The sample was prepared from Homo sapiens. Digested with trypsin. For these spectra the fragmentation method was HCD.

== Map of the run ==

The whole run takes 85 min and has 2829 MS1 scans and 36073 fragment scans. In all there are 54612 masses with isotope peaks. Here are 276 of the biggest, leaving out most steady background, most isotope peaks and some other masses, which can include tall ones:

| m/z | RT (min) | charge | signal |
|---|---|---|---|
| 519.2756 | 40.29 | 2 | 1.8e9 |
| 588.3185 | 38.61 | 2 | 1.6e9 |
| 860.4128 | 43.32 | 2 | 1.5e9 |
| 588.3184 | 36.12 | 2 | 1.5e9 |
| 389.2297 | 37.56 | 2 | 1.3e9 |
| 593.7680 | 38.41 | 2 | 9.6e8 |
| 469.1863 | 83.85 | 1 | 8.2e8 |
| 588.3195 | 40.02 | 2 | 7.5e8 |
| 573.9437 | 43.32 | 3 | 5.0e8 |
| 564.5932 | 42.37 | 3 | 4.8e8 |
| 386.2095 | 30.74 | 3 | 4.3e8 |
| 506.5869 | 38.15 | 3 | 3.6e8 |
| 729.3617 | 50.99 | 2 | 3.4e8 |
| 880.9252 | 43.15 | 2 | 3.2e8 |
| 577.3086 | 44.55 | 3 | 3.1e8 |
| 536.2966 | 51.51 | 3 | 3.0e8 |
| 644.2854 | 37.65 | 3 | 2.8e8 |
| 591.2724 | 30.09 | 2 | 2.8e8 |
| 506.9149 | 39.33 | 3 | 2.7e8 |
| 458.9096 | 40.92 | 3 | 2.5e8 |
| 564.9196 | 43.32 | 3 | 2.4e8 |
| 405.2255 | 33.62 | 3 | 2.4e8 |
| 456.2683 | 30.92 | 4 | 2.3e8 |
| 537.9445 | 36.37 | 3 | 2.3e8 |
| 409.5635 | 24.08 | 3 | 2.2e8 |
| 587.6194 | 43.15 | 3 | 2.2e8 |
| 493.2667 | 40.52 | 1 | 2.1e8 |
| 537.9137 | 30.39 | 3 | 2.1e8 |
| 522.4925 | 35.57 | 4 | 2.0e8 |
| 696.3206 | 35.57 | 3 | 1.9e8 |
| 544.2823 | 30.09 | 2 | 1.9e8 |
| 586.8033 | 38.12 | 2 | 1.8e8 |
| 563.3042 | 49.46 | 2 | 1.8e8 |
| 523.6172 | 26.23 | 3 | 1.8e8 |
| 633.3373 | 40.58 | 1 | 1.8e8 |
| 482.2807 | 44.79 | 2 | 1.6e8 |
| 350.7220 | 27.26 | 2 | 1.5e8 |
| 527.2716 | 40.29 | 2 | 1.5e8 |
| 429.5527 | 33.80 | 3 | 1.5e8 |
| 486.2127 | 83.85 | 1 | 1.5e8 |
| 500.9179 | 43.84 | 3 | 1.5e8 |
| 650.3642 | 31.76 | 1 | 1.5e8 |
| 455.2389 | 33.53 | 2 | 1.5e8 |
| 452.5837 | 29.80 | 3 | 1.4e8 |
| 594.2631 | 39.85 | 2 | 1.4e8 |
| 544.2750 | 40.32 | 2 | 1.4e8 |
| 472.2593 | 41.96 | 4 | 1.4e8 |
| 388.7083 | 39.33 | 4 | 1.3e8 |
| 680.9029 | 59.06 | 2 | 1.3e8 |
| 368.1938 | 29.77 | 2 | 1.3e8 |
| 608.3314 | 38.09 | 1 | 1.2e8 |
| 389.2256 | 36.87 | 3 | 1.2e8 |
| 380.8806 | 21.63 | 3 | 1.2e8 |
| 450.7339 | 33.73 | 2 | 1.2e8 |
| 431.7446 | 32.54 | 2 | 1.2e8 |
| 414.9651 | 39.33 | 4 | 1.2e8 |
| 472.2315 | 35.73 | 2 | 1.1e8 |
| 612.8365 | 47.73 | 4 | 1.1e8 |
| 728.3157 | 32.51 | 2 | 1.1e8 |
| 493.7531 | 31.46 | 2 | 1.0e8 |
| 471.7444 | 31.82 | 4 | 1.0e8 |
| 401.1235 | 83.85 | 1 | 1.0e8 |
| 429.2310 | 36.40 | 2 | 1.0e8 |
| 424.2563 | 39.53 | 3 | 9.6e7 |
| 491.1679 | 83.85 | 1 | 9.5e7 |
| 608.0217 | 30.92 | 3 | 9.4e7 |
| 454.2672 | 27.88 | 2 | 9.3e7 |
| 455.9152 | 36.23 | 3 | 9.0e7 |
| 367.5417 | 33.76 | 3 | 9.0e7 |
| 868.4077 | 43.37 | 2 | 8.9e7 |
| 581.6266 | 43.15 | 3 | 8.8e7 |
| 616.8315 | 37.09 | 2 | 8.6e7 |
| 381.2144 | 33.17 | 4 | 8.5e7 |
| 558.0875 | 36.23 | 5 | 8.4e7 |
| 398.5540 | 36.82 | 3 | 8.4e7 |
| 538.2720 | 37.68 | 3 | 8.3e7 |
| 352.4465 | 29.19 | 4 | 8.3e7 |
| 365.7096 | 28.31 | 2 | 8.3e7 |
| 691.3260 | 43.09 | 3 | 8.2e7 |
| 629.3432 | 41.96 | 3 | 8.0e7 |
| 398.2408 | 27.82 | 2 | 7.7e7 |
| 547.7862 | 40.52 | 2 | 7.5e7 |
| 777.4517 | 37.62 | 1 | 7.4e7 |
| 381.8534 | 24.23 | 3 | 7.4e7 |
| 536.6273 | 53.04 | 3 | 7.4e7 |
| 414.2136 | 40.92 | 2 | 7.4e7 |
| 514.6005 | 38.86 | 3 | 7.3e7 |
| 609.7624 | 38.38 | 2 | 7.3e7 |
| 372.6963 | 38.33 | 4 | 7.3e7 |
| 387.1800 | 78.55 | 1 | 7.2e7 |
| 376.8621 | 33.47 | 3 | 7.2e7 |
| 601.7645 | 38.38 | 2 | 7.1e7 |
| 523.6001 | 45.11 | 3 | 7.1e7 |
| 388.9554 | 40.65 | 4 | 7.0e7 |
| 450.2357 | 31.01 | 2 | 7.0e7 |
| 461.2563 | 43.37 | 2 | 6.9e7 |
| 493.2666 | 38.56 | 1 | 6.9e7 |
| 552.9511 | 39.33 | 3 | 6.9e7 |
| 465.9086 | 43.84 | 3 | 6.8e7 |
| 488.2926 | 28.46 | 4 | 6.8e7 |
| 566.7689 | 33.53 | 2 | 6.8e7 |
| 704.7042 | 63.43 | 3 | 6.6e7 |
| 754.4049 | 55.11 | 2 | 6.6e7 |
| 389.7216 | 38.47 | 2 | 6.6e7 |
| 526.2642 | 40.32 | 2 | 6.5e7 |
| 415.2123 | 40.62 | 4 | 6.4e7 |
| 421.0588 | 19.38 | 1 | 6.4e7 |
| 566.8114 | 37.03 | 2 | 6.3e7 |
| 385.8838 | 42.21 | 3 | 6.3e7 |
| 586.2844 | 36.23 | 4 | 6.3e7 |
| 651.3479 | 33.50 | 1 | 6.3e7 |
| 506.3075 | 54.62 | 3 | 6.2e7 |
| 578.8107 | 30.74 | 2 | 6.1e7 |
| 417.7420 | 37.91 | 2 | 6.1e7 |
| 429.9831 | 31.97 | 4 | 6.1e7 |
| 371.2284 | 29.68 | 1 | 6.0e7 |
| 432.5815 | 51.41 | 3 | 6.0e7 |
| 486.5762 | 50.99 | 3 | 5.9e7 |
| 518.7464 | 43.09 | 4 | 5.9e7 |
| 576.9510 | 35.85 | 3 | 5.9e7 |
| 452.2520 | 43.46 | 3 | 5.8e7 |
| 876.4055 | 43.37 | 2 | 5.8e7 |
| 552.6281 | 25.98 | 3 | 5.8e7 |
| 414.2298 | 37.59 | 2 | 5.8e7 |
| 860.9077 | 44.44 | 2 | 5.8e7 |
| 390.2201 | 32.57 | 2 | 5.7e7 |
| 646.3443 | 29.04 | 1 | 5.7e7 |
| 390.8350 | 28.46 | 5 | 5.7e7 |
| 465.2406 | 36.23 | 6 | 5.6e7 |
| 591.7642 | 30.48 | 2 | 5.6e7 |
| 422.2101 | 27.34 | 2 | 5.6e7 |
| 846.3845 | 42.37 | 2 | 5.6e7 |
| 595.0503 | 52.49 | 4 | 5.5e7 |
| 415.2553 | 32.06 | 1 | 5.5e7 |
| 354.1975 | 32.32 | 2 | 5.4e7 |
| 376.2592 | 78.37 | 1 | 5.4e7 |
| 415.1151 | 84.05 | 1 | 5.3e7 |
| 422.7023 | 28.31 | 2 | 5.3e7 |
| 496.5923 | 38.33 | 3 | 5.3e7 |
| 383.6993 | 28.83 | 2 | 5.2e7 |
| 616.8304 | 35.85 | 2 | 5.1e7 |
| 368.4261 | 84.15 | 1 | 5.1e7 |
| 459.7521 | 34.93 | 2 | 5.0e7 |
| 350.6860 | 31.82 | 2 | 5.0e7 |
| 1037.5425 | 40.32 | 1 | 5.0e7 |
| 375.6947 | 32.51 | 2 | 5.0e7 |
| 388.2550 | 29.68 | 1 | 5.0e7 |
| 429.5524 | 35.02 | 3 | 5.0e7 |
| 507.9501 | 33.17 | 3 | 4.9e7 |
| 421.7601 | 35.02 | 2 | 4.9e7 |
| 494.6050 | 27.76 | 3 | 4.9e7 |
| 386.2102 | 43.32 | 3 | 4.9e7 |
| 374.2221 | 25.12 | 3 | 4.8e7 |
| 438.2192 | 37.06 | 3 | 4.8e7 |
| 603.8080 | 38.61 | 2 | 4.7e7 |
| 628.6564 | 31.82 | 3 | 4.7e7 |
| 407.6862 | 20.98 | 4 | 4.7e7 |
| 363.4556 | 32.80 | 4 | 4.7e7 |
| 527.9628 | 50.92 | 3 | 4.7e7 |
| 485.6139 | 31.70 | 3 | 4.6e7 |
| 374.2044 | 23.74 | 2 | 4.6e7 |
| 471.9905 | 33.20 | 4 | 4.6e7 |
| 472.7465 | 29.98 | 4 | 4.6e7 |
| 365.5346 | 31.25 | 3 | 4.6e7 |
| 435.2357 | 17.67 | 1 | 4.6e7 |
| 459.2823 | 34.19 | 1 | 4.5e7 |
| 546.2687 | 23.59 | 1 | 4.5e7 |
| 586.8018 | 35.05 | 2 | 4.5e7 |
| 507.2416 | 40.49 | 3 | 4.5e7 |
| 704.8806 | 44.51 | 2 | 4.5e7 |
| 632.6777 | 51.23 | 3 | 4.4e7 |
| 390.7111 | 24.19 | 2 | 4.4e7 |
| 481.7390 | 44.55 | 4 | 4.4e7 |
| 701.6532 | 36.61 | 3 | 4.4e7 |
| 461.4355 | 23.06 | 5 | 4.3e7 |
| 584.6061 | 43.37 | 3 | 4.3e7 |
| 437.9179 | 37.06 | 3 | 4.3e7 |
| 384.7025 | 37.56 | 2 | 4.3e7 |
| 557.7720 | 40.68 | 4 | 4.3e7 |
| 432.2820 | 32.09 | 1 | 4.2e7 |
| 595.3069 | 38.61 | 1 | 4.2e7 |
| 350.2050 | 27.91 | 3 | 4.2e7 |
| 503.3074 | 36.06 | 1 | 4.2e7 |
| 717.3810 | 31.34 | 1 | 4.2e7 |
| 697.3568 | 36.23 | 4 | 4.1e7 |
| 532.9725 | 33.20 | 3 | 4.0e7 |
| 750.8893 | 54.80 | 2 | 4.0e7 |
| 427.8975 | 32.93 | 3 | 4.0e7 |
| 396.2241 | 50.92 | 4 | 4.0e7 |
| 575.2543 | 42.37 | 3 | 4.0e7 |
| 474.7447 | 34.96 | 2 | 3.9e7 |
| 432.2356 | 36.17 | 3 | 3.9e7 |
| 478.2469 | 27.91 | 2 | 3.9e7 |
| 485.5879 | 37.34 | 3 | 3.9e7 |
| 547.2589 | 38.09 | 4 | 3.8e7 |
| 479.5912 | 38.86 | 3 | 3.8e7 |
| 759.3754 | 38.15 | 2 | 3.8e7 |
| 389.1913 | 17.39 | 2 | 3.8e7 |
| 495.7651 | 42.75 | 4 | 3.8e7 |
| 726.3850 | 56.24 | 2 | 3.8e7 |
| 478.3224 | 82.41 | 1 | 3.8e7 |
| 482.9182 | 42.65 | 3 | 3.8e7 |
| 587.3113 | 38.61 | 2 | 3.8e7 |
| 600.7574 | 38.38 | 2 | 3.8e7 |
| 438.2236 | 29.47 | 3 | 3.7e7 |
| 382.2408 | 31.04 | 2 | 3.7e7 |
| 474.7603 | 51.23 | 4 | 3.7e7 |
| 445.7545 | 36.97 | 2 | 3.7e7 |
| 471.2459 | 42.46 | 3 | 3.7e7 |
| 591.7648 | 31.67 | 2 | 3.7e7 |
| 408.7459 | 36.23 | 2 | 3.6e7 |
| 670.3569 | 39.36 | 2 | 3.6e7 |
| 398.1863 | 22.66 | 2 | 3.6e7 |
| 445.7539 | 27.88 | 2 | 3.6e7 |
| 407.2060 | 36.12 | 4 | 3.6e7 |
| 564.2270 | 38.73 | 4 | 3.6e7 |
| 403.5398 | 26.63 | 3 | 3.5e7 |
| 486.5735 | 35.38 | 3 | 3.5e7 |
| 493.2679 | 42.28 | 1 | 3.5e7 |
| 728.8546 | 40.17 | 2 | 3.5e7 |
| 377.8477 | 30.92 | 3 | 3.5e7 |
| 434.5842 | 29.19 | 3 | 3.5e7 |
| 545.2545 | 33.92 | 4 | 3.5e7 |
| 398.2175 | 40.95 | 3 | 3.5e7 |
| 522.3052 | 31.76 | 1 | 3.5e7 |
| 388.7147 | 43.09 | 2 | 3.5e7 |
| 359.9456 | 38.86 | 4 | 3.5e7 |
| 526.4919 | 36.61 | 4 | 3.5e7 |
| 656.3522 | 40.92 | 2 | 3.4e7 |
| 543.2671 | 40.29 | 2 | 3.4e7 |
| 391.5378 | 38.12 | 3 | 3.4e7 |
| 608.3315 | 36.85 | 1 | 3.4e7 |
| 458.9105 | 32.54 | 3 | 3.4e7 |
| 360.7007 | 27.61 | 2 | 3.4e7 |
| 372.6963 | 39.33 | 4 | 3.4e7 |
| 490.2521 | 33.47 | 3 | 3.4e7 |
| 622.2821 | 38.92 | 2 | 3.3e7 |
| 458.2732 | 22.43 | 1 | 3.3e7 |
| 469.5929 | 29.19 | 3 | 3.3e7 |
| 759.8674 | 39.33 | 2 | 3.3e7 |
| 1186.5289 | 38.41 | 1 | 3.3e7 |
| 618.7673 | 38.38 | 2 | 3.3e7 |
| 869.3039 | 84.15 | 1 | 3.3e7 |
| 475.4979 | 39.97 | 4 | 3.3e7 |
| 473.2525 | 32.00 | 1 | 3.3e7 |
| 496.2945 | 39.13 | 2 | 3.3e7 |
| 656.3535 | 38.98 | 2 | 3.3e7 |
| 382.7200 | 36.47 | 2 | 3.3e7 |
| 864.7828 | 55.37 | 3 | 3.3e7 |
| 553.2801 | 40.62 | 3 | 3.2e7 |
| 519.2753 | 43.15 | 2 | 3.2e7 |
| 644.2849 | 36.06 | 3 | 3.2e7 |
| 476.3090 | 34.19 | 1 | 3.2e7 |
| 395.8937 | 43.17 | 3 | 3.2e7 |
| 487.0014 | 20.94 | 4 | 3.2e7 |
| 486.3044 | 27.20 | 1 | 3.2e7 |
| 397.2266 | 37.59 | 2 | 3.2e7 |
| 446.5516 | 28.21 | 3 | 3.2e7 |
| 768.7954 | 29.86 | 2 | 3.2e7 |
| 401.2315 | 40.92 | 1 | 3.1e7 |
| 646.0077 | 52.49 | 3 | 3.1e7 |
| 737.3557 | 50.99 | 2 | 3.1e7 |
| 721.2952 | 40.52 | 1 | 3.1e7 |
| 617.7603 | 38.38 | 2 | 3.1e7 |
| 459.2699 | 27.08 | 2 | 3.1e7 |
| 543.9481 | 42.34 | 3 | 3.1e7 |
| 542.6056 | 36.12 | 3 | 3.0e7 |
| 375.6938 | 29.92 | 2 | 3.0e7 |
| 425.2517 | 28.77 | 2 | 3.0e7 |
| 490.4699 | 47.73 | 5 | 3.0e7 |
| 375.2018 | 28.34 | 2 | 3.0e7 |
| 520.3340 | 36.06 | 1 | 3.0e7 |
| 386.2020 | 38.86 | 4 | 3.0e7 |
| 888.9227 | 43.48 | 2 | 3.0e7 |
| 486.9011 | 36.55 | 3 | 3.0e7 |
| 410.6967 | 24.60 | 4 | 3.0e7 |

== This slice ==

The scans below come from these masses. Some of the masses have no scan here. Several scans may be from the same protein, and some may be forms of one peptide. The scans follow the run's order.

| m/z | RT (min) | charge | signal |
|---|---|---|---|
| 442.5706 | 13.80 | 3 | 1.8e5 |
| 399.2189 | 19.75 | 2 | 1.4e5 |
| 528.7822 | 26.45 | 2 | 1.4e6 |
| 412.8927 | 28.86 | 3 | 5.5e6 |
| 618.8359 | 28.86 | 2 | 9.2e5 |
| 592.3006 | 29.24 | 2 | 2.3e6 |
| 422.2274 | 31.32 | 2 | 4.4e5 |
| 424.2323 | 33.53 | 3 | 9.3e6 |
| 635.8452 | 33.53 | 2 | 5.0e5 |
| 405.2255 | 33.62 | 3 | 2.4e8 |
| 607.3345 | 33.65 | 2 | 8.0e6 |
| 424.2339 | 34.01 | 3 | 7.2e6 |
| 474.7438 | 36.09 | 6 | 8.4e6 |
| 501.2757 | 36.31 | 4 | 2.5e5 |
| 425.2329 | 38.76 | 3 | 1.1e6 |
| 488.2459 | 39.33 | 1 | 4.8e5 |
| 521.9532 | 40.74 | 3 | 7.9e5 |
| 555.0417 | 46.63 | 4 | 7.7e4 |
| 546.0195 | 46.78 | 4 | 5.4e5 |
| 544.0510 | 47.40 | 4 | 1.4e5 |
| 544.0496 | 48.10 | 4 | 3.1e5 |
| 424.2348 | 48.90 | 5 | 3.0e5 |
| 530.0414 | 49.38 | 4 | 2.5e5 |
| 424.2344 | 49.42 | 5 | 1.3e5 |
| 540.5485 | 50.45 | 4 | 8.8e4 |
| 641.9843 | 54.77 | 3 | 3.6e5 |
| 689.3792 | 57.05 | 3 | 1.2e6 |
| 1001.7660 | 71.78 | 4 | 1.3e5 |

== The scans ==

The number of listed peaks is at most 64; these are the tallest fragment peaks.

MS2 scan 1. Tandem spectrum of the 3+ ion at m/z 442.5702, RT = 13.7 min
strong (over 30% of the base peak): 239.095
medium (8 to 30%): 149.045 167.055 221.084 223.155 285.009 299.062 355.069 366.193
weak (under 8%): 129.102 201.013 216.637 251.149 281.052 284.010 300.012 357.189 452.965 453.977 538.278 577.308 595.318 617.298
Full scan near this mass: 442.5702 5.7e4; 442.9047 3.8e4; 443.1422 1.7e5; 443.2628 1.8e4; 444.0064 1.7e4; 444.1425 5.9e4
Call: HITKDPSDRTR
How sure: 90%
Fragment matches: 216.637 [y3^2]; 366.193 [y6^2]; 538.278 [y9^2]; 251.149 [b2]; 595.318 [b5]; 617.298 [y5-NH3]; 357.189 [y6-H2O^2]; 577.308 [b5-H2O]; 223.155 [a2]

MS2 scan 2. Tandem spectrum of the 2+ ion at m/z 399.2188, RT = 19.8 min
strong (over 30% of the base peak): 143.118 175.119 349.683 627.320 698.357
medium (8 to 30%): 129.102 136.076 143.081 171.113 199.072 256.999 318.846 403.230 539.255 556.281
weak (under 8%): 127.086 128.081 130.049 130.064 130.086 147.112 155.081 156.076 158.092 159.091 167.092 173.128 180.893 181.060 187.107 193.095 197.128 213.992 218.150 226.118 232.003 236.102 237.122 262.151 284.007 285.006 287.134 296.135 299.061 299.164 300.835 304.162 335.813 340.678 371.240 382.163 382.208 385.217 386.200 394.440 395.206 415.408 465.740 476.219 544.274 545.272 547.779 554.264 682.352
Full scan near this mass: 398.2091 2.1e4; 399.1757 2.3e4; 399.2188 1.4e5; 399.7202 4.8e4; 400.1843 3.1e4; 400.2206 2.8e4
Call: LGAH[Oxidation]LDR
How sure: 80%
Competing matches: GLHSLDR (confidence 5%); other (confidence 15%)
Fragment matches, taking the likeliest candidate: 175.119 [y1]; 403.230 [y3]; 556.281 [y4]; 627.320 [y5]; 171.113 [b2]; 395.206 [b4]; 158.092 [y1-NH3]; 385.217 [y3-H2O]; 386.200 [y3-NH3]; 539.255 [y4-NH3]; 143.118 [a2]

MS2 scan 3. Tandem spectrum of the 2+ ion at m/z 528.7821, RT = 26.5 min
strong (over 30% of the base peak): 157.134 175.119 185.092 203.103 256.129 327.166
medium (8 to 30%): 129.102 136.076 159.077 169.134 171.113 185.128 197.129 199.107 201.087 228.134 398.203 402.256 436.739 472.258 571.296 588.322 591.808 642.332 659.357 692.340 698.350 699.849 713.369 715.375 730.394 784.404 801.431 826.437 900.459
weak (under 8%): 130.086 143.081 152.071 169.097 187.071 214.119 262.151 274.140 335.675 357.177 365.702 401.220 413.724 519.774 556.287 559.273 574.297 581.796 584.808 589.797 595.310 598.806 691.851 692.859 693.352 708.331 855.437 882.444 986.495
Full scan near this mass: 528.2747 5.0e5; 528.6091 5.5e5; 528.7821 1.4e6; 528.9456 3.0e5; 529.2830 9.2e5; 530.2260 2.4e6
Call: [Acetyl]-AAAAAAGEARR
How sure: 99%
Fragment matches: 175.119 [y1]; 402.256 [y3]; 588.322 [y5]; 659.357 [y6]; 730.394 [y7]; 365.702 [y7^2]; 801.431 [y8]; 401.220 [y8^2]; 436.739 [y9^2]; 472.258 [y10^2]; 185.092 [b2]; 256.129 [b3]; 327.166 [b4]; 398.203 [b5]; 882.444 [b10]; 571.296 [y5-NH3]; 642.332 [y6-NH3]; 713.369 [y7-NH3]; 784.404 [y8-NH3]; 855.437 [y9-NH3]; 708.331 [b9-H2O]; 228.134 [a3]; 519.774 [parent-H2O^2]; 214.119 [int AAA]

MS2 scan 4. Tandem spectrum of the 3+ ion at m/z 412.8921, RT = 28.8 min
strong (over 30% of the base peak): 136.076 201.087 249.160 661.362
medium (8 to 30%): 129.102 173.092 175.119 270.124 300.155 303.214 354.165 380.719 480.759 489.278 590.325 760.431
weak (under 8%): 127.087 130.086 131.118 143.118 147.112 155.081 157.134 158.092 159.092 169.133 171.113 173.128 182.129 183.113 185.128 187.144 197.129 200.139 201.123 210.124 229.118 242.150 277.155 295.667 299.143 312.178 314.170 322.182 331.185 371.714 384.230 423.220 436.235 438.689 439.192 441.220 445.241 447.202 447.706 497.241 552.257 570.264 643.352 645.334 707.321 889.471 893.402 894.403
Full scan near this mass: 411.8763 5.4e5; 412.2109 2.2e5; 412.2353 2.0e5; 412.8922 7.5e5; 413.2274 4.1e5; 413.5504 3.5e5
Call: YLAEVATGEKR
How sure: 99%
Fragment matches: 175.119 [y1]; 303.214 [y2]; 489.278 [y4]; 590.325 [y5]; 295.667 [y5^2]; 661.362 [y6]; 331.185 [y6^2]; 760.431 [y7]; 380.719 [y7^2]; 889.471 [y8]; 445.241 [y8^2]; 480.759 [y9^2]; 277.155 [b2]; 158.092 [y1-NH3]; 643.352 [y6-H2O]; 322.182 [y6-H2O^2]; 371.714 [y7-H2O^2]; 436.235 [y8-H2O^2]; 249.160 [a2]; 143.118 [int VA-CO]; 155.081 [int AT-H2O]; 157.134 [int LA-CO]; 171.113 [int VA]; 173.092 [int AT]; 185.128 [int LA]; 201.087 [int AE]; 201.123 [int EV-CO]; 229.118 [int EV]; 300.155 [int AEV]; 314.170 [int LAE]; 136.076 [immonium Y]

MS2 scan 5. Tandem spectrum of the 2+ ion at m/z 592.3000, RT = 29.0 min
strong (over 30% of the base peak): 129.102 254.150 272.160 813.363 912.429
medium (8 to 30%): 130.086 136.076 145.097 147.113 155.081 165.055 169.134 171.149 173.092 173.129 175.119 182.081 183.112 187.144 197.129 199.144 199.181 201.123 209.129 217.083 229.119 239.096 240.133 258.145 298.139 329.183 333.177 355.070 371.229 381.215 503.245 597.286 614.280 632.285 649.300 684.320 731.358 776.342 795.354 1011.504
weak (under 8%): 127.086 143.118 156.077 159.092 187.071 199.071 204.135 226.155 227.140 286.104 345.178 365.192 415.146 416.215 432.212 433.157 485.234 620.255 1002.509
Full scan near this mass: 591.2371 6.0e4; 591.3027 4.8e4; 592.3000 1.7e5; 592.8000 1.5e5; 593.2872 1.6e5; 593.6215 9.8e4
Call: ATVVESSEKAY
How sure: 99%
Fragment matches: 182.081 [y1]; 381.215 [y3]; 597.286 [y5]; 684.320 [y6]; 813.363 [y7]; 912.429 [y8]; 1011.504 [y9]; 173.092 [b2]; 272.160 [b3]; 371.229 [b4]; 1002.509 [b10]; 795.354 [y7-H2O]; 155.081 [b2-H2O]; 254.150 [b3-H2O]; 145.097 [a2]; 329.183 [int EKA]; 345.178 [int SEK]; 416.215 [int SEKA]; 432.212 [int SSEK]; 433.157 [int ESSE]; 136.076 [immonium Y]

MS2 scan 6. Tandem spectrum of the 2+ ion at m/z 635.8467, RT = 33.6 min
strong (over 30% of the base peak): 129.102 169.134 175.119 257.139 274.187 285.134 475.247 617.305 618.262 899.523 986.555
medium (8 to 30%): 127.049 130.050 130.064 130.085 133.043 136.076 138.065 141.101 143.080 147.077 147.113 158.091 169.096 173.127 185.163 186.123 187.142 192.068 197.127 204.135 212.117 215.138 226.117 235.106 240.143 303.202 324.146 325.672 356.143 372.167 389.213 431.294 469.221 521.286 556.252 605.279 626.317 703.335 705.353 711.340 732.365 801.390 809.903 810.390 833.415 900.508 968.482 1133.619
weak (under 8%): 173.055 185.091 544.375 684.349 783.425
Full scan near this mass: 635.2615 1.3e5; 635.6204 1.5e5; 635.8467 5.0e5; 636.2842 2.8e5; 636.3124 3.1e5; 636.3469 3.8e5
Call: no confident match

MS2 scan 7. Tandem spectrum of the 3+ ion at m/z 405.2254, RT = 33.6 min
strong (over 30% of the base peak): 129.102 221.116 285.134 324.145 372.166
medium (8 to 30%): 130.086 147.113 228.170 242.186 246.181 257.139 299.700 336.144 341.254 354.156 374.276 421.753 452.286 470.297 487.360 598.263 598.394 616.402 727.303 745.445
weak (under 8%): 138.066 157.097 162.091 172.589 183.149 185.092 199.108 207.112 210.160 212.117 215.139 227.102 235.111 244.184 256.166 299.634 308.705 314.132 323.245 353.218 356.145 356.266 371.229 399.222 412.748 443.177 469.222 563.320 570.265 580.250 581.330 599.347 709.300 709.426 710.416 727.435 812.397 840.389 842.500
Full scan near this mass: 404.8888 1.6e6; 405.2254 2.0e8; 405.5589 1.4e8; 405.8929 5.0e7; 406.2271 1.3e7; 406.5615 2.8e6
Call: HFSPEELKVK
How sure: 99%
Fragment matches: 147.113 [y1]; 246.181 [y2]; 374.276 [y3]; 487.360 [y4]; 244.184 [y4^2]; 616.402 [y5]; 308.705 [y5^2]; 745.445 [y6]; 842.500 [y7]; 421.753 [y7^2]; 285.134 [b2]; 372.166 [b3]; 469.222 [b4]; 235.111 [b4^2]; 598.263 [b5]; 299.634 [b5^2]; 727.303 [b6]; 840.389 [b7]; 129.102 [y1-H2O]; 130.086 [y1-NH3]; 228.170 [y2-H2O]; 356.266 [y3-H2O]; 598.394 [y5-H2O]; 299.700 [y5-H2O^2]; 727.435 [y6-H2O]; 412.748 [y7-H2O^2]; 354.156 [b3-H2O]; 580.250 [b5-H2O]; 709.300 [b6-H2O]; 257.139 [a2]; 570.265 [a5]; 812.397 [a7]; 399.222 [parent-H2O^3]; 157.097 [int SP-CO]; 185.092 [int SP]; 199.108 [int PE-CO]; 227.102 [int PE]; 242.186 [int LK]; 314.132 [int SPE]; 341.254 [int LKV]; 353.218 [int ELK-H2O]; 356.145 [int PEE]; 371.229 [int ELK]; 443.177 [int SPEE]; 470.297 [int ELKV]

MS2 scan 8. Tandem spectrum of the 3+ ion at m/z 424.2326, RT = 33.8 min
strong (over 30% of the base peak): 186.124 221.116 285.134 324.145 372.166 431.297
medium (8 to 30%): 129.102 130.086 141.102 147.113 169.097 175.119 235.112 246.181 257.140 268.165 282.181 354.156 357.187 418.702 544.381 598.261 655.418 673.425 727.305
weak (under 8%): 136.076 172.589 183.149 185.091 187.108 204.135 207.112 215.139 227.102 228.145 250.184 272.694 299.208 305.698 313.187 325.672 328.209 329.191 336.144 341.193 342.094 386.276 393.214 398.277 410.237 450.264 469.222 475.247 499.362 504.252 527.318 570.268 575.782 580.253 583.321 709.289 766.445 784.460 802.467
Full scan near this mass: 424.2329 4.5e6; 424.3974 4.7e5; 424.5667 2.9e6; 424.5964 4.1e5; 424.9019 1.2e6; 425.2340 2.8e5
Against scan 7, the neutral mass is about 57.02 Da heavier. Recurring here: scan 7's b2, b3, b4, b4^2, b5, b6, y1 and y2. Shifted by that mass, divided by the ion's charge: scan 7's y3 to 431.297, y4 to 544.381, y4^2 to 272.694, y5 to 673.425, y6 to 802.467.
Call: HFSPEELK[Carbamidomethyl]VK
How sure: 90%
Fragment matches: 147.113 [y1]; 246.181 [y2]; 431.297 [y3]; 544.381 [y4]; 272.694 [y4^2]; 673.425 [y5]; 802.467 [y6]; 450.264 [y7^2]; 285.134 [b2]; 372.166 [b3]; 469.222 [b4]; 235.112 [b4^2]; 598.261 [b5]; 727.305 [b6]; 129.102 [y1-H2O]; 130.086 [y1-NH3]; 655.418 [y5-H2O]; 328.209 [y5-H2O^2]; 784.460 [y6-H2O]; 354.156 [b3-H2O]; 580.253 [b5-H2O]; 709.289 [b6-H2O]; 504.252 [b8-H2O^2]; 257.140 [a2]; 570.268 [a5]; 185.091 [int SP]; 227.102 [int PE]; 299.208 [int LK[Carbamidomethyl]]; 398.277 [int LK[Carbamidomethyl]V]; 527.318 [int ELK[Carbamidomethyl]V]

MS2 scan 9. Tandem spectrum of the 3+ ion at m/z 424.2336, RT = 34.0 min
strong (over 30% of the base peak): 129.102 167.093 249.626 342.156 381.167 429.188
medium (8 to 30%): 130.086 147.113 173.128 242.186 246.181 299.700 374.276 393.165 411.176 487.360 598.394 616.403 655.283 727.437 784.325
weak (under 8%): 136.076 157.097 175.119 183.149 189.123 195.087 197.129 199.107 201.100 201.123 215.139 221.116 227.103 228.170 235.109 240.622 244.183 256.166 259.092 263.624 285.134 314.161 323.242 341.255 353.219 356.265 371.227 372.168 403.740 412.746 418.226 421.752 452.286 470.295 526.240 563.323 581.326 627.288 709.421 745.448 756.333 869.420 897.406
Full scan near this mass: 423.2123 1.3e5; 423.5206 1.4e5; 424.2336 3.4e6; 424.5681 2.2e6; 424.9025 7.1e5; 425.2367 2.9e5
Relative to scan 7, this peptide measures about 57.02 Da heavier. Recurring here: that scan's y1, y2, y3, y4, y4^2, y5, y6 and y7^2. Shifted by that mass, divided by the ion's charge: scan 7's b2 to 342.156, b3 to 429.188, b4 to 526.240, b4^2 to 263.624, b5 to 655.283.
Call: [Carbamidomethyl]-HFSPEELKVK
How sure: 60%
Competing matches: H[Carbamidomethyl]FSPEELKVK (confidence 25%)
Fragment matches, taking the likeliest candidate: 147.113 [y1]; 246.181 [y2]; 374.276 [y3]; 487.360 [y4]; 244.183 [y4^2]; 616.403 [y5]; 745.448 [y6]; 421.752 [y7^2]; 195.087 [b1]; 342.156 [b2]; 429.188 [b3]; 526.240 [b4]; 263.624 [b4^2]; 655.283 [b5]; 784.325 [b6]; 897.406 [b7]; 129.102 [y1-H2O]; 130.086 [y1-NH3]; 228.170 [y2-H2O]; 356.265 [y3-H2O]; 598.394 [y5-H2O]; 299.700 [y5-H2O^2]; 727.437 [y6-H2O]; 412.746 [y7-H2O^2]; 411.176 [b3-H2O]; 167.093 [a1]; 314.161 [a2]; 627.288 [a5]; 756.333 [a6]; 869.420 [a7]; 418.226 [parent-H2O^3]; 199.107 [int PE-CO]; 227.103 [int PE]; 235.109 [int FS]; 242.186 [int LK]; 259.092 [int EE]; 341.255 [int LKV]; 353.219 [int ELK-H2O]; 371.227 [int ELK]; 470.295 [int ELKV]

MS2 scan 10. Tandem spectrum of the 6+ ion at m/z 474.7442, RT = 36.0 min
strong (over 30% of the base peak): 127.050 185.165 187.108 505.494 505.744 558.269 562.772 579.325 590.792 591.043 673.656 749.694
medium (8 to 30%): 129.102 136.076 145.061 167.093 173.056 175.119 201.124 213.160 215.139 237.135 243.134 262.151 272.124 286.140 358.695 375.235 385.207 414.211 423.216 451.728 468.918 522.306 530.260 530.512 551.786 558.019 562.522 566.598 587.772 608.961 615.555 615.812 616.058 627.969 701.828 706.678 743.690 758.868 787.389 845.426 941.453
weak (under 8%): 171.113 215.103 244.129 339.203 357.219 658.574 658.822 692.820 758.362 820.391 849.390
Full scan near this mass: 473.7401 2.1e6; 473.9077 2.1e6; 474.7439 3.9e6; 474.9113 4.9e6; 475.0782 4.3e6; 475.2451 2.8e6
Call: VLGDVIEVHGK[Carbamidomethyl]HEERQDEHGFISR
How sure: 35%
Competing matches: VLGDVIEVHGKH[Carbamidomethyl]EERQDEHGFISR (confidence 15%); VLGDVIEVHGKHE[Carbamidomethyl]ERQDEHGFISR (confidence 5%); VLGDVIEVHGKHEE[Carbamidomethyl]RQDEHGFISR (confidence 5%); other (confidence 40%)
Fragment matches, taking the likeliest candidate: 175.119 [y1]; 262.151 [y2]; 375.235 [y3]; 522.306 [y4]; 579.325 [y5]; 358.695 [y6^2]; 845.426 [y7]; 423.216 [y7^2]; 608.961 [y14^3]; 941.453 [y15^2]; 627.969 [y15^3]; 673.656 [y16^3]; 706.678 [y17^3]; 749.694 [y18^3]; 787.389 [y19^3]; 213.160 [b2]; 385.207 [b4]; 414.211 [y7-H2O^2]; 185.165 [a2]; 272.124 [int GDV]; 286.140 [int LGD]

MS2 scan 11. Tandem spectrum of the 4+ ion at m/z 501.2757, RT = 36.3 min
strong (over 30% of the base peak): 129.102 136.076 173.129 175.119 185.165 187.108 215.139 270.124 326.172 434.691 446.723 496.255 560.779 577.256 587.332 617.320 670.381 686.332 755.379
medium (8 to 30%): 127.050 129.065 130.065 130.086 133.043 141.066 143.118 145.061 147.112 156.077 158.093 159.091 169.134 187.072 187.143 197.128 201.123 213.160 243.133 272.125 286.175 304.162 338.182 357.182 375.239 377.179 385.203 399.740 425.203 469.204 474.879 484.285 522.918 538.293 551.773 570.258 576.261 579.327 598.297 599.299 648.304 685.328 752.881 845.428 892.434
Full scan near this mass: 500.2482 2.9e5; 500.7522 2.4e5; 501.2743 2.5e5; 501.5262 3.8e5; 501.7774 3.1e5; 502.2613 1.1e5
Call: VK[Carboxymethyl]VLGDVIEVHGKHEER
How sure: 70%
Competing matches: other (confidence 30%)
Fragment matches: 175.119 [y1]; 304.162 [y2]; 570.258 [y4]; 755.379 [y6]; 892.434 [y7]; 446.723 [y7^2]; 496.255 [y8^2]; 560.779 [y9^2]; 617.320 [y10^2]; 752.881 [y13^2]; 286.175 [b2]; 670.381 [b6]; 158.093 [y1-NH3]; 551.773 [y9-H2O^2]; 272.125 [int GDV]

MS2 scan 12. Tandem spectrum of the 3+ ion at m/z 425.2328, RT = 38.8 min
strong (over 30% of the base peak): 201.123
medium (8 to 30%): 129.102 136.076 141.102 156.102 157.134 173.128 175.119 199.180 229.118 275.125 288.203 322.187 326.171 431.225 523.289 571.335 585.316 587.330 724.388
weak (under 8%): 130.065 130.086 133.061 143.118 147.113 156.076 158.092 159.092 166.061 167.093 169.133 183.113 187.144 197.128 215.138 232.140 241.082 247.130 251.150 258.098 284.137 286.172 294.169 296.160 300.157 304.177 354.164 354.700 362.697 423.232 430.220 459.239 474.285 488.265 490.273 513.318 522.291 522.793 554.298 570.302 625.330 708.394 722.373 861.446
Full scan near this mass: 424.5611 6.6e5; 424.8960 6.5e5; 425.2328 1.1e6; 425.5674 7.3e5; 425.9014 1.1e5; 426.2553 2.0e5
Call: DIAIHHP[Oxidation]WIR
How sure: 40%
Competing matches: DIAIHHPW[Oxidation]IR (confidence 20%); DIAIHH[Oxidation]PWIR (confidence 10%); DIAIH[Oxidation]HPWIR (confidence 5%); other (confidence 25%)
Fragment matches, taking the likeliest candidate: 175.119 [y1]; 288.203 [y2]; 474.285 [y3]; 587.330 [y4]; 294.169 [y4^2]; 724.388 [y5]; 362.697 [y5^2]; 861.446 [y6]; 431.225 [y6^2]; 523.289 [y8^2]; 229.118 [b2]; 300.157 [b3]; 158.092 [y1-NH3]; 570.302 [y4-NH3]; 201.123 [a2]; 247.130 [int HH-CO]; 251.150 [int IH]; 275.125 [int HH]; 322.187 [int AIH]; 159.092 [immonium W]

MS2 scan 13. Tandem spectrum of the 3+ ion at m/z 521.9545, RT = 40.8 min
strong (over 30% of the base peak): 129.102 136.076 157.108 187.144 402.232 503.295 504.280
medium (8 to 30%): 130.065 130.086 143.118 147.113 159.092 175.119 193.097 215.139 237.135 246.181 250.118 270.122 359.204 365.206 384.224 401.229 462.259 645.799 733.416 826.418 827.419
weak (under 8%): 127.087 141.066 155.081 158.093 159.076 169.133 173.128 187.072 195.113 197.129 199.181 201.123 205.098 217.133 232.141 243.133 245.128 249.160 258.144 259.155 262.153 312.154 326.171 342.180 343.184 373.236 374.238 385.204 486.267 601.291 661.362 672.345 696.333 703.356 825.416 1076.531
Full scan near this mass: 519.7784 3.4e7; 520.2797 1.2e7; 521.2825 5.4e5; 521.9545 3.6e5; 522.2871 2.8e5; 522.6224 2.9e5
Call: LEKDRFSVN[Deamidated]LDVK
How sure: 40%
Competing matches: other (confidence 60%)
Fragment matches: 147.113 [y1]; 246.181 [y2]; 661.362 [y11^2]; 243.133 [b2]; 129.102 [y1-H2O]; 130.086 [y1-NH3]; 215.139 [a2]

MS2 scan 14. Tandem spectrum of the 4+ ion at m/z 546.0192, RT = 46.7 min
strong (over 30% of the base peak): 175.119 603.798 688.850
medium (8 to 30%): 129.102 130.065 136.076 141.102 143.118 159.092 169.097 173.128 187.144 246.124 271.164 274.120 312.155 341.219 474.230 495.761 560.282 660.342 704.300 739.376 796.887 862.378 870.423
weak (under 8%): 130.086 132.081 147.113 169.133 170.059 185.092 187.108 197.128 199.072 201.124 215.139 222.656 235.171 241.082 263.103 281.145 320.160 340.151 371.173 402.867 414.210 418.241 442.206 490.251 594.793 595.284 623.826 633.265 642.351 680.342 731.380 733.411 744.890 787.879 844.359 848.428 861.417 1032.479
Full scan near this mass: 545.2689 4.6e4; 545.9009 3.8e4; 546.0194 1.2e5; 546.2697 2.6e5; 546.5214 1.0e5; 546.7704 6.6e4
Call: APSWFDTGLSEMRLEK[Carbamyl]DR
How sure: 45%
Competing matches: other (confidence 55%)
Fragment matches: 175.119 [y1]; 495.761 [y7^2]; 560.282 [y8^2]; 603.798 [y9^2]; 402.867 [y9^3]; 660.342 [y10^2]; 688.850 [y11^2]; 739.376 [y12^2]; 796.887 [y13^2]; 870.423 [y14^2]; 169.097 [b2]; 442.206 [b4]; 704.300 [b6]; 862.378 [b8]; 594.793 [y9-H2O^2]; 595.284 [y9-NH3^2]; 680.342 [y11-NH3^2]; 861.417 [y14-H2O^2]; 844.359 [b8-H2O]; 141.102 [a2]; 173.128 [int LS-CO]; 185.092 [int PS]; 201.124 [int LS]; 246.124 [int SW-CO]; 263.103 [int FD]; 274.120 [int SW]; 371.173 [int PSW]; 633.265 [int PSWFD]; 159.092 [immonium W]

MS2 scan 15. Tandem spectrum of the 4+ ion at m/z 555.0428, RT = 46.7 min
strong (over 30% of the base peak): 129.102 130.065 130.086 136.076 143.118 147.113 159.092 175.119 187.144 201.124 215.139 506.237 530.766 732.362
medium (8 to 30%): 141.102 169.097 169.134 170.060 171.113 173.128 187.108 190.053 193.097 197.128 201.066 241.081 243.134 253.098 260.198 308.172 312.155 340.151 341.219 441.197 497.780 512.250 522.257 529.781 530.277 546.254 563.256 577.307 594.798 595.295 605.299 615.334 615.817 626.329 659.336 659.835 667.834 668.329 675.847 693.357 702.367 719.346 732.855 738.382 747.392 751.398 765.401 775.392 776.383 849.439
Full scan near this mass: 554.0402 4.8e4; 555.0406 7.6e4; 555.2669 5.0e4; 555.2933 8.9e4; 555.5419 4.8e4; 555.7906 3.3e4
Call: DRFSVNLDVKH[Carbamidomethyl]FSPEELK
How sure: 60%
Competing matches: DRFSVNLDVK[Carbamidomethyl]HFSPEELK (confidence 10%); other (confidence 30%)
Fragment matches, taking the likeliest candidate: 147.113 [y1]; 260.198 [y2]; 615.334 [y5]; 308.172 [y5^2]; 702.367 [y6]; 849.439 [y7]; 522.257 [y8^2]; 693.357 [y11^2]; 506.237 [b4]; 605.299 [b5]; 719.346 [b6]; 129.102 [y1-H2O]; 130.086 [y1-NH3]; 577.307 [y9-H2O^2]; 675.847 [b11-H2O^2]

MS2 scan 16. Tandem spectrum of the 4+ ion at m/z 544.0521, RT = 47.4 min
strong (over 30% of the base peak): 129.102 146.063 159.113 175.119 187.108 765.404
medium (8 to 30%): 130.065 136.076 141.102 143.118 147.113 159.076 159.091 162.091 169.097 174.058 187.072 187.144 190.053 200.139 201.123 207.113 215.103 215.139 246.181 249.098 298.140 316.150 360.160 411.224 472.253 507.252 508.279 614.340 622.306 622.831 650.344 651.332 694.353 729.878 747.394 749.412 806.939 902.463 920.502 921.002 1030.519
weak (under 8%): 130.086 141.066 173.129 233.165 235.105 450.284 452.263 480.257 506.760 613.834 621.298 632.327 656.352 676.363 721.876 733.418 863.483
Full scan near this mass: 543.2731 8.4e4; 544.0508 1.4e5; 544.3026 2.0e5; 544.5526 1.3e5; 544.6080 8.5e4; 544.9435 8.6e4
Call: FSVNLDVKH[Carbamidomethyl]FSPEELKVK
How sure: 15%
Competing matches: FSVNLDVK[Carbamidomethyl]HFSPEELKVK (confidence 10%); FSVNLDVKHFSPEELK[Carbamidomethyl]VK (confidence 5%); other (confidence 70%)
Fragment matches, taking the likeliest candidate: 147.113 [y1]; 246.181 [y2]; 749.412 [y12^2]; 806.939 [y13^2]; 863.483 [y14^2]; 920.502 [y15^2]; 235.105 [b2]; 622.831 [b10^2]; 676.363 [b17^3]; 129.102 [y1-H2O]; 130.086 [y1-NH3]; 207.113 [a2]; 921.002 [y15^2 13C]

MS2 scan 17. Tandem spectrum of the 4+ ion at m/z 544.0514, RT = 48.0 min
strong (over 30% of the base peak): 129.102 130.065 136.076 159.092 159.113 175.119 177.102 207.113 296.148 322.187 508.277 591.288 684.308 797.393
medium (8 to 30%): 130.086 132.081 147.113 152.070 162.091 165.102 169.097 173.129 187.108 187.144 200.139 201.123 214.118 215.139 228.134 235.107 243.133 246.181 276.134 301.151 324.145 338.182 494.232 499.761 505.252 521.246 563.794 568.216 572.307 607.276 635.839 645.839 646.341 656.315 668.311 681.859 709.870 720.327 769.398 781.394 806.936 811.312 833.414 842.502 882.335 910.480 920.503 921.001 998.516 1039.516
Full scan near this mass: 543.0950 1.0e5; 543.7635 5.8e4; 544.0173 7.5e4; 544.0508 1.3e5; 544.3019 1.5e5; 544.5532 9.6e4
Call: FSVNLDVKH[Carbamidomethyl]FSPEELKVK
How sure: 30%
Competing matches: other (confidence 70%)
Fragment matches: 147.113 [y1]; 246.181 [y2]; 842.502 [y7]; 635.839 [y10^2]; 806.936 [y13^2]; 920.503 [y15^2]; 235.107 [b2]; 129.102 [y1-H2O]; 130.086 [y1-NH3]; 207.113 [a2]; 921.001 [y15^2 13C]

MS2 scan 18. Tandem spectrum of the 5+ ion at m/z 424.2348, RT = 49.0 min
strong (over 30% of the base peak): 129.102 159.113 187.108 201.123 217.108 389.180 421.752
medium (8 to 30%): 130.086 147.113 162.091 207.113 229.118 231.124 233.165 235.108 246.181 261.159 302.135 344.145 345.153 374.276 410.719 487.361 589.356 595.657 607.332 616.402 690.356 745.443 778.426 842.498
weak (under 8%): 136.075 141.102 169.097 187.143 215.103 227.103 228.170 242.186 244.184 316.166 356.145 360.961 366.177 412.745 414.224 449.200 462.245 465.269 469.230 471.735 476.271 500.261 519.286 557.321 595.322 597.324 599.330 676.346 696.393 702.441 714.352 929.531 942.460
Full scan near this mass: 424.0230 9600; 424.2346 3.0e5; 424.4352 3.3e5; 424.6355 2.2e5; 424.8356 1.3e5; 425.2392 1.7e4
Relative to scan 7, the neutral mass is about 903.48 Da heavier. Shared peaks include scan 7's y2, y3, y4, y4^2, y5, y6, y7 and y7^2.
Call: FSVN[Deamidated]LDVKHFSPEELKVK
How sure: 80%
Competing matches: FSVNLDVKHFSPEELKVK selected as M+1 (confidence 15%)
Fragment matches, taking the likeliest candidate: 147.113 [y1]; 246.181 [y2]; 374.276 [y3]; 487.361 [y4]; 244.184 [y4^2]; 616.402 [y5]; 745.443 [y6]; 842.498 [y7]; 421.752 [y7^2]; 929.531 [y8]; 465.269 [y8^2]; 607.332 [y10^2]; 778.426 [y13^2]; 519.286 [y13^3]; 595.322 [y15^3]; 235.108 [b2]; 449.200 [b4]; 129.102 [y1-H2O]; 130.086 [y1-NH3]; 228.170 [y2-H2O]; 412.745 [y7-H2O^2]; 316.166 [b3-H2O]; 207.113 [a2]; 302.135 [int SVN[Deamidated]]; 344.145 [int N[Deamidated]LD]; 356.145 [int PEE]; 469.230 [int PEEL]; 500.261 [int KHFS]; 597.324 [int PEELK]; 696.393 [int PEELKV]; 595.657 [y15^3 13C]

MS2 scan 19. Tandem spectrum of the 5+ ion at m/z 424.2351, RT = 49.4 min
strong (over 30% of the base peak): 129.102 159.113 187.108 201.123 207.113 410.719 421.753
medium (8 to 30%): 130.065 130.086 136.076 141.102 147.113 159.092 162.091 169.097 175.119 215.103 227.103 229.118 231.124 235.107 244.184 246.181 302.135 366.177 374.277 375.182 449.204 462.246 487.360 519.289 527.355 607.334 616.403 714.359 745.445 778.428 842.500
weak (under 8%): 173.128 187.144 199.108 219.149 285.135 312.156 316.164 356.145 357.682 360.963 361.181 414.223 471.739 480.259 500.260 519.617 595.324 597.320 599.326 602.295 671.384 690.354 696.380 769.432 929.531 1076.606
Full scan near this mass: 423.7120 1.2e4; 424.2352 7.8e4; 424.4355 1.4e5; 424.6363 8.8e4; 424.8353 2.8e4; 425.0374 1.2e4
Compared with scan 7, the neutral mass is about 903.48 Da heavier. Recurring here: scan 7's y2, y3, y4, y4^2, y5, y6, y7 and y7^2.
Call: FSVN[Deamidated]LDVKHFSPEELKVK
How sure: 85%
Competing matches: FSVNLDVKHFSPEELKVK selected as M+1 (confidence 10%)
Fragment matches, taking the likeliest candidate: 147.113 [y1]; 246.181 [y2]; 374.277 [y3]; 487.360 [y4]; 244.184 [y4^2]; 616.403 [y5]; 745.445 [y6]; 842.500 [y7]; 421.753 [y7^2]; 929.531 [y8]; 1076.606 [y9]; 607.334 [y10^2]; 671.384 [y11^2]; 778.428 [y13^2]; 519.289 [y13^3]; 595.324 [y15^3]; 235.107 [b2]; 449.204 [b4]; 129.102 [y1-H2O]; 130.086 [y1-NH3]; 316.164 [b3-H2O]; 207.113 [a2]; 302.135 [int SVN[Deamidated]]; 356.145 [int PEE]; 480.259 [int DVKH]; 500.260 [int KHFS]; 597.320 [int PEELK]

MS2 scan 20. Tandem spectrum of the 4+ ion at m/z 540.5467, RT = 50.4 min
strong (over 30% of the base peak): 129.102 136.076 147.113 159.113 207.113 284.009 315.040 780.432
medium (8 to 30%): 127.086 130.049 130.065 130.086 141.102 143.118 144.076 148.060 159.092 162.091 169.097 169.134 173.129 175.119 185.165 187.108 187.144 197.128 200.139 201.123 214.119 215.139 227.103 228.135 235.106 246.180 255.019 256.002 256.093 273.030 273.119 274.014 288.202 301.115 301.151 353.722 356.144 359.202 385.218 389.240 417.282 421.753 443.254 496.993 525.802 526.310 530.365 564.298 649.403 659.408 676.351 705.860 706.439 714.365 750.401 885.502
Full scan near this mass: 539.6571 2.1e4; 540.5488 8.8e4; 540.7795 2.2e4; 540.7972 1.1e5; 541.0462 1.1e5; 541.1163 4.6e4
Call: FSVNLDVKHFSPEELK[Carbamyl]VK
How sure: 40%
Competing matches: other (confidence 60%)
Fragment matches: 147.113 [y1]; 246.180 [y2]; 417.282 [y3]; 530.365 [y4]; 659.408 [y5]; 885.502 [y7]; 443.254 [y7^2]; 235.106 [b2]; 129.102 [y1-H2O]; 130.086 [y1-NH3]; 207.113 [a2]

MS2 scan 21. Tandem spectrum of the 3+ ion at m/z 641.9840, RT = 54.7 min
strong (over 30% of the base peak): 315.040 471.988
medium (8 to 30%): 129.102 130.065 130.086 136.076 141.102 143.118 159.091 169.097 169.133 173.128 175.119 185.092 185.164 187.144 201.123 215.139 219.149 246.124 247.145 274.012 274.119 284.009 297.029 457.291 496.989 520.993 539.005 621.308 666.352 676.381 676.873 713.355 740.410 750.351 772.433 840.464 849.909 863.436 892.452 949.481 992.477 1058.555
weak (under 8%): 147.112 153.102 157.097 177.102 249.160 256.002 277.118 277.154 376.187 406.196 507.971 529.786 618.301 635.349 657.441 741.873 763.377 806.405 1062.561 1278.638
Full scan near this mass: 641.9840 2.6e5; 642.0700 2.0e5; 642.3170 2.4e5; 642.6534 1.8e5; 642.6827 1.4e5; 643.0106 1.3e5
Call: unidentified

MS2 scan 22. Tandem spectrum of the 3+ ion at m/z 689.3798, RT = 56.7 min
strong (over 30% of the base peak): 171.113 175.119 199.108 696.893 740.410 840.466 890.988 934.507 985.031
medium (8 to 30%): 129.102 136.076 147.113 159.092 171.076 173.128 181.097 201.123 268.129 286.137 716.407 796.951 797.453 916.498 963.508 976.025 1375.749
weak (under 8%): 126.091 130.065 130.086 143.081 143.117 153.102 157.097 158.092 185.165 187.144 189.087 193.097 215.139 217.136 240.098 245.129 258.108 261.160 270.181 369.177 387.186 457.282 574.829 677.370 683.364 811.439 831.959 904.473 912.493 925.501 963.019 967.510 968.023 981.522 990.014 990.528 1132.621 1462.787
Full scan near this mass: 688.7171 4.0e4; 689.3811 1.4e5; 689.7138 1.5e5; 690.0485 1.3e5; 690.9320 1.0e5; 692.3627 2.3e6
Call: PTSTSLSPFYLRPPSFLR
How sure: 99%
Fragment matches: 175.119 [y1]; 716.407 [y6]; 574.829 [y9^2]; 696.893 [y11^2]; 740.410 [y12^2]; 796.951 [y13^2]; 840.466 [y14^2]; 890.988 [y15^2]; 934.507 [y16^2]; 985.031 [y17^2]; 199.108 [b2]; 286.137 [b3]; 387.186 [b4]; 158.092 [y1-NH3]; 1375.749 [y11-NH3]; 1462.787 [y12-NH3]; 831.959 [y14-NH3^2]; 925.501 [y16-H2O^2]; 976.025 [y17-H2O^2]; 181.097 [b2-H2O]; 268.129 [b3-H2O]; 369.177 [b4-H2O]; 171.113 [a2]; 683.364 [parent-H2O^3]; 171.076 [int TS-H2O]; 173.128 [int SL-CO]; 189.087 [int TS]; 201.123 [int SL]; 217.136 [int PF-CO]; 245.129 [int PF]; 261.160 [int FL]; 136.076 [immonium Y]; 797.453 [y13^2 13C]

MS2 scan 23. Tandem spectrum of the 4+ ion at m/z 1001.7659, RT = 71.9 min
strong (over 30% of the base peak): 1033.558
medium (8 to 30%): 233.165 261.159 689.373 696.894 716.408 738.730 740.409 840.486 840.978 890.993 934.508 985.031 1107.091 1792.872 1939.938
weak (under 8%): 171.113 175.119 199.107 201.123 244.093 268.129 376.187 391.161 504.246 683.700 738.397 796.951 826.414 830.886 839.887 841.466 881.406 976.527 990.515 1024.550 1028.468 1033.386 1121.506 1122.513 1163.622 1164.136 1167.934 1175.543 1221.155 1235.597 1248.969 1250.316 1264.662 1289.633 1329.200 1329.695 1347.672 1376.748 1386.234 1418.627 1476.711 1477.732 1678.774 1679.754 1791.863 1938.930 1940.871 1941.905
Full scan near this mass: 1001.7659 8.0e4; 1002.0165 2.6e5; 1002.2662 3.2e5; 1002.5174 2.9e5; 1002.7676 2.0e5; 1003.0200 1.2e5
Against scan 22, the neutral mass is about 1937.92 Da heavier. Recurring here: scan 22's y1, y6, y11^2, y12^2, y13^2, y15^2, y16^2 and y17^2.
Call: LFDQFFGEHLLESDLFPTSTSLSPFYLRPPSFLR
How sure: 99%
Fragment matches: 175.119 [y1]; 716.408 [y6]; 696.894 [y11^2]; 740.409 [y12^2]; 796.951 [y13^2]; 890.993 [y15^2]; 934.508 [y16^2]; 985.031 [y17^2]; 1033.558 [y18^2]; 689.373 [y18^3]; 1107.091 [y19^2]; 738.397 [y19^3]; 1221.155 [y21^2]; 1264.662 [y22^2]; 261.159 [b2]; 376.187 [b3]; 504.246 [b4]; 1121.506 [b9]; 1347.672 [b11]; 1476.711 [b12]; 1678.774 [b14]; 839.887 [b14^2]; 1791.863 [b15]; 1938.930 [b16]; 976.527 [y17-NH3^2]; 1024.550 [y18-H2O^2]; 830.886 [b14-H2O^2]; 233.165 [a2]; 171.113 [int PT-CO]; 199.107 [int PT]; 201.123 [int SL]; 244.093 [int DQ]; 391.161 [int FDQ]; 738.730 [y19^3 13C]; 1122.513 [b9 13C]; 1792.872 [b15 13C]; 1939.938 [b16 13C]

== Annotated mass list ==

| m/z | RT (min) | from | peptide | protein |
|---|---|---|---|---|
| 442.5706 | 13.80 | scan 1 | HITKDPSDRTR | CYB5R2 |
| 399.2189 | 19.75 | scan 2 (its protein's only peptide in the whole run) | LGAH[Oxidation]LDR (uncertain) | TMEM74 (or a close relative), if the peptide is right (rests on one peptide) |
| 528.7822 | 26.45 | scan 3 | [Acetyl]-AAAAAAGEARR | QDPR |
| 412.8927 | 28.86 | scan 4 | YLAEVATGEKR | YWHAG |
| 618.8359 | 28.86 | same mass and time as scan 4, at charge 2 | YLAEVATGEKR | YWHAG |
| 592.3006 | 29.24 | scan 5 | ATVVESSEKAY | YWHAG |
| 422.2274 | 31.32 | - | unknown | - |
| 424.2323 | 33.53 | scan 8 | HFSPEELK[Carbamidomethyl]VK | CRYAB |
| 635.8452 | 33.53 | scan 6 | unknown | - |
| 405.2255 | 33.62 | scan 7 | HFSPEELKVK | CRYAB |
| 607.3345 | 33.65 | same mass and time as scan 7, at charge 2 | HFSPEELKVK | CRYAB |
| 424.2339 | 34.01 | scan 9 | [Carbamidomethyl]-HFSPEELKVK (site uncertain) | CRYAB |
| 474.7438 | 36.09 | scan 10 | VLGDVIEVHGK[Carbamidomethyl]HEERQDEHGFISR (only a guess) | CRYAB, if the peptide is right |
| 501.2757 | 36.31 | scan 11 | VK[Carboxymethyl]VLGDVIEVHGKHEER (uncertain) | CRYAB, if the peptide is right |
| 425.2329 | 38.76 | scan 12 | DIAIHHP[Oxidation]WIR (only a guess) | CRYAB, if the peptide is right |
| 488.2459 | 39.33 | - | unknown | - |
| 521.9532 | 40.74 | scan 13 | LEKDRFSVN[Deamidated]LDVK (only a guess) | CRYAB, if the peptide is right |
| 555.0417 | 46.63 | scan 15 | DRFSVNLDVKH[Carbamidomethyl]FSPEELK (uncertain) | CRYAB, if the peptide is right |
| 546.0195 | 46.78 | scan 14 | APSWFDTGLSEMRLEK[Carbamyl]DR (only a guess) | CRYAB, if the peptide is right |
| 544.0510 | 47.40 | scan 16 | FSVNLDVKH[Carbamidomethyl]FSPEELKVK (only a guess) | CRYAB, if the peptide is right |
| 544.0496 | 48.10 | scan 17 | FSVNLDVKH[Carbamidomethyl]FSPEELKVK (only a guess) | CRYAB, if the peptide is right |
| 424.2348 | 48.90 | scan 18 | FSVN[Deamidated]LDVKHFSPEELKVK (uncertain) | CRYAB |
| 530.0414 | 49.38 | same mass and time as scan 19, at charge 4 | FSVN[Deamidated]LDVKHFSPEELKVK | CRYAB |
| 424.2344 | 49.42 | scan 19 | FSVN[Deamidated]LDVKHFSPEELKVK | CRYAB |
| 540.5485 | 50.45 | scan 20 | FSVNLDVKHFSPEELK[Carbamyl]VK (only a guess) | CRYAB, if the peptide is right |
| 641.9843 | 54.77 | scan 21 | unknown | - |
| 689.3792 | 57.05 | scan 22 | PTSTSLSPFYLRPPSFLR | CRYAB |
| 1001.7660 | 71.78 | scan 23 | LFDQFFGEHLLESDLFPTSTSLSPFYLRPPSFLR | CRYAB |

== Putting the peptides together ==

- Scans 4 and 5: 2 peptides of 14-3-3 protein gamma (YWHAG, P61981). These scans cover residues 133-154 of its 247 residues.
- Scans 7, 8, 9, 18, 19, 22 and 23: 4 peptides of Alpha-crystallin B chain (CRYAB, P02511). These scans cover residues 23-56 and 75-92 of its 175 residues. Scans 10, 11, 12, 13, 14, 15, 16, 17 and 20 may belong here too.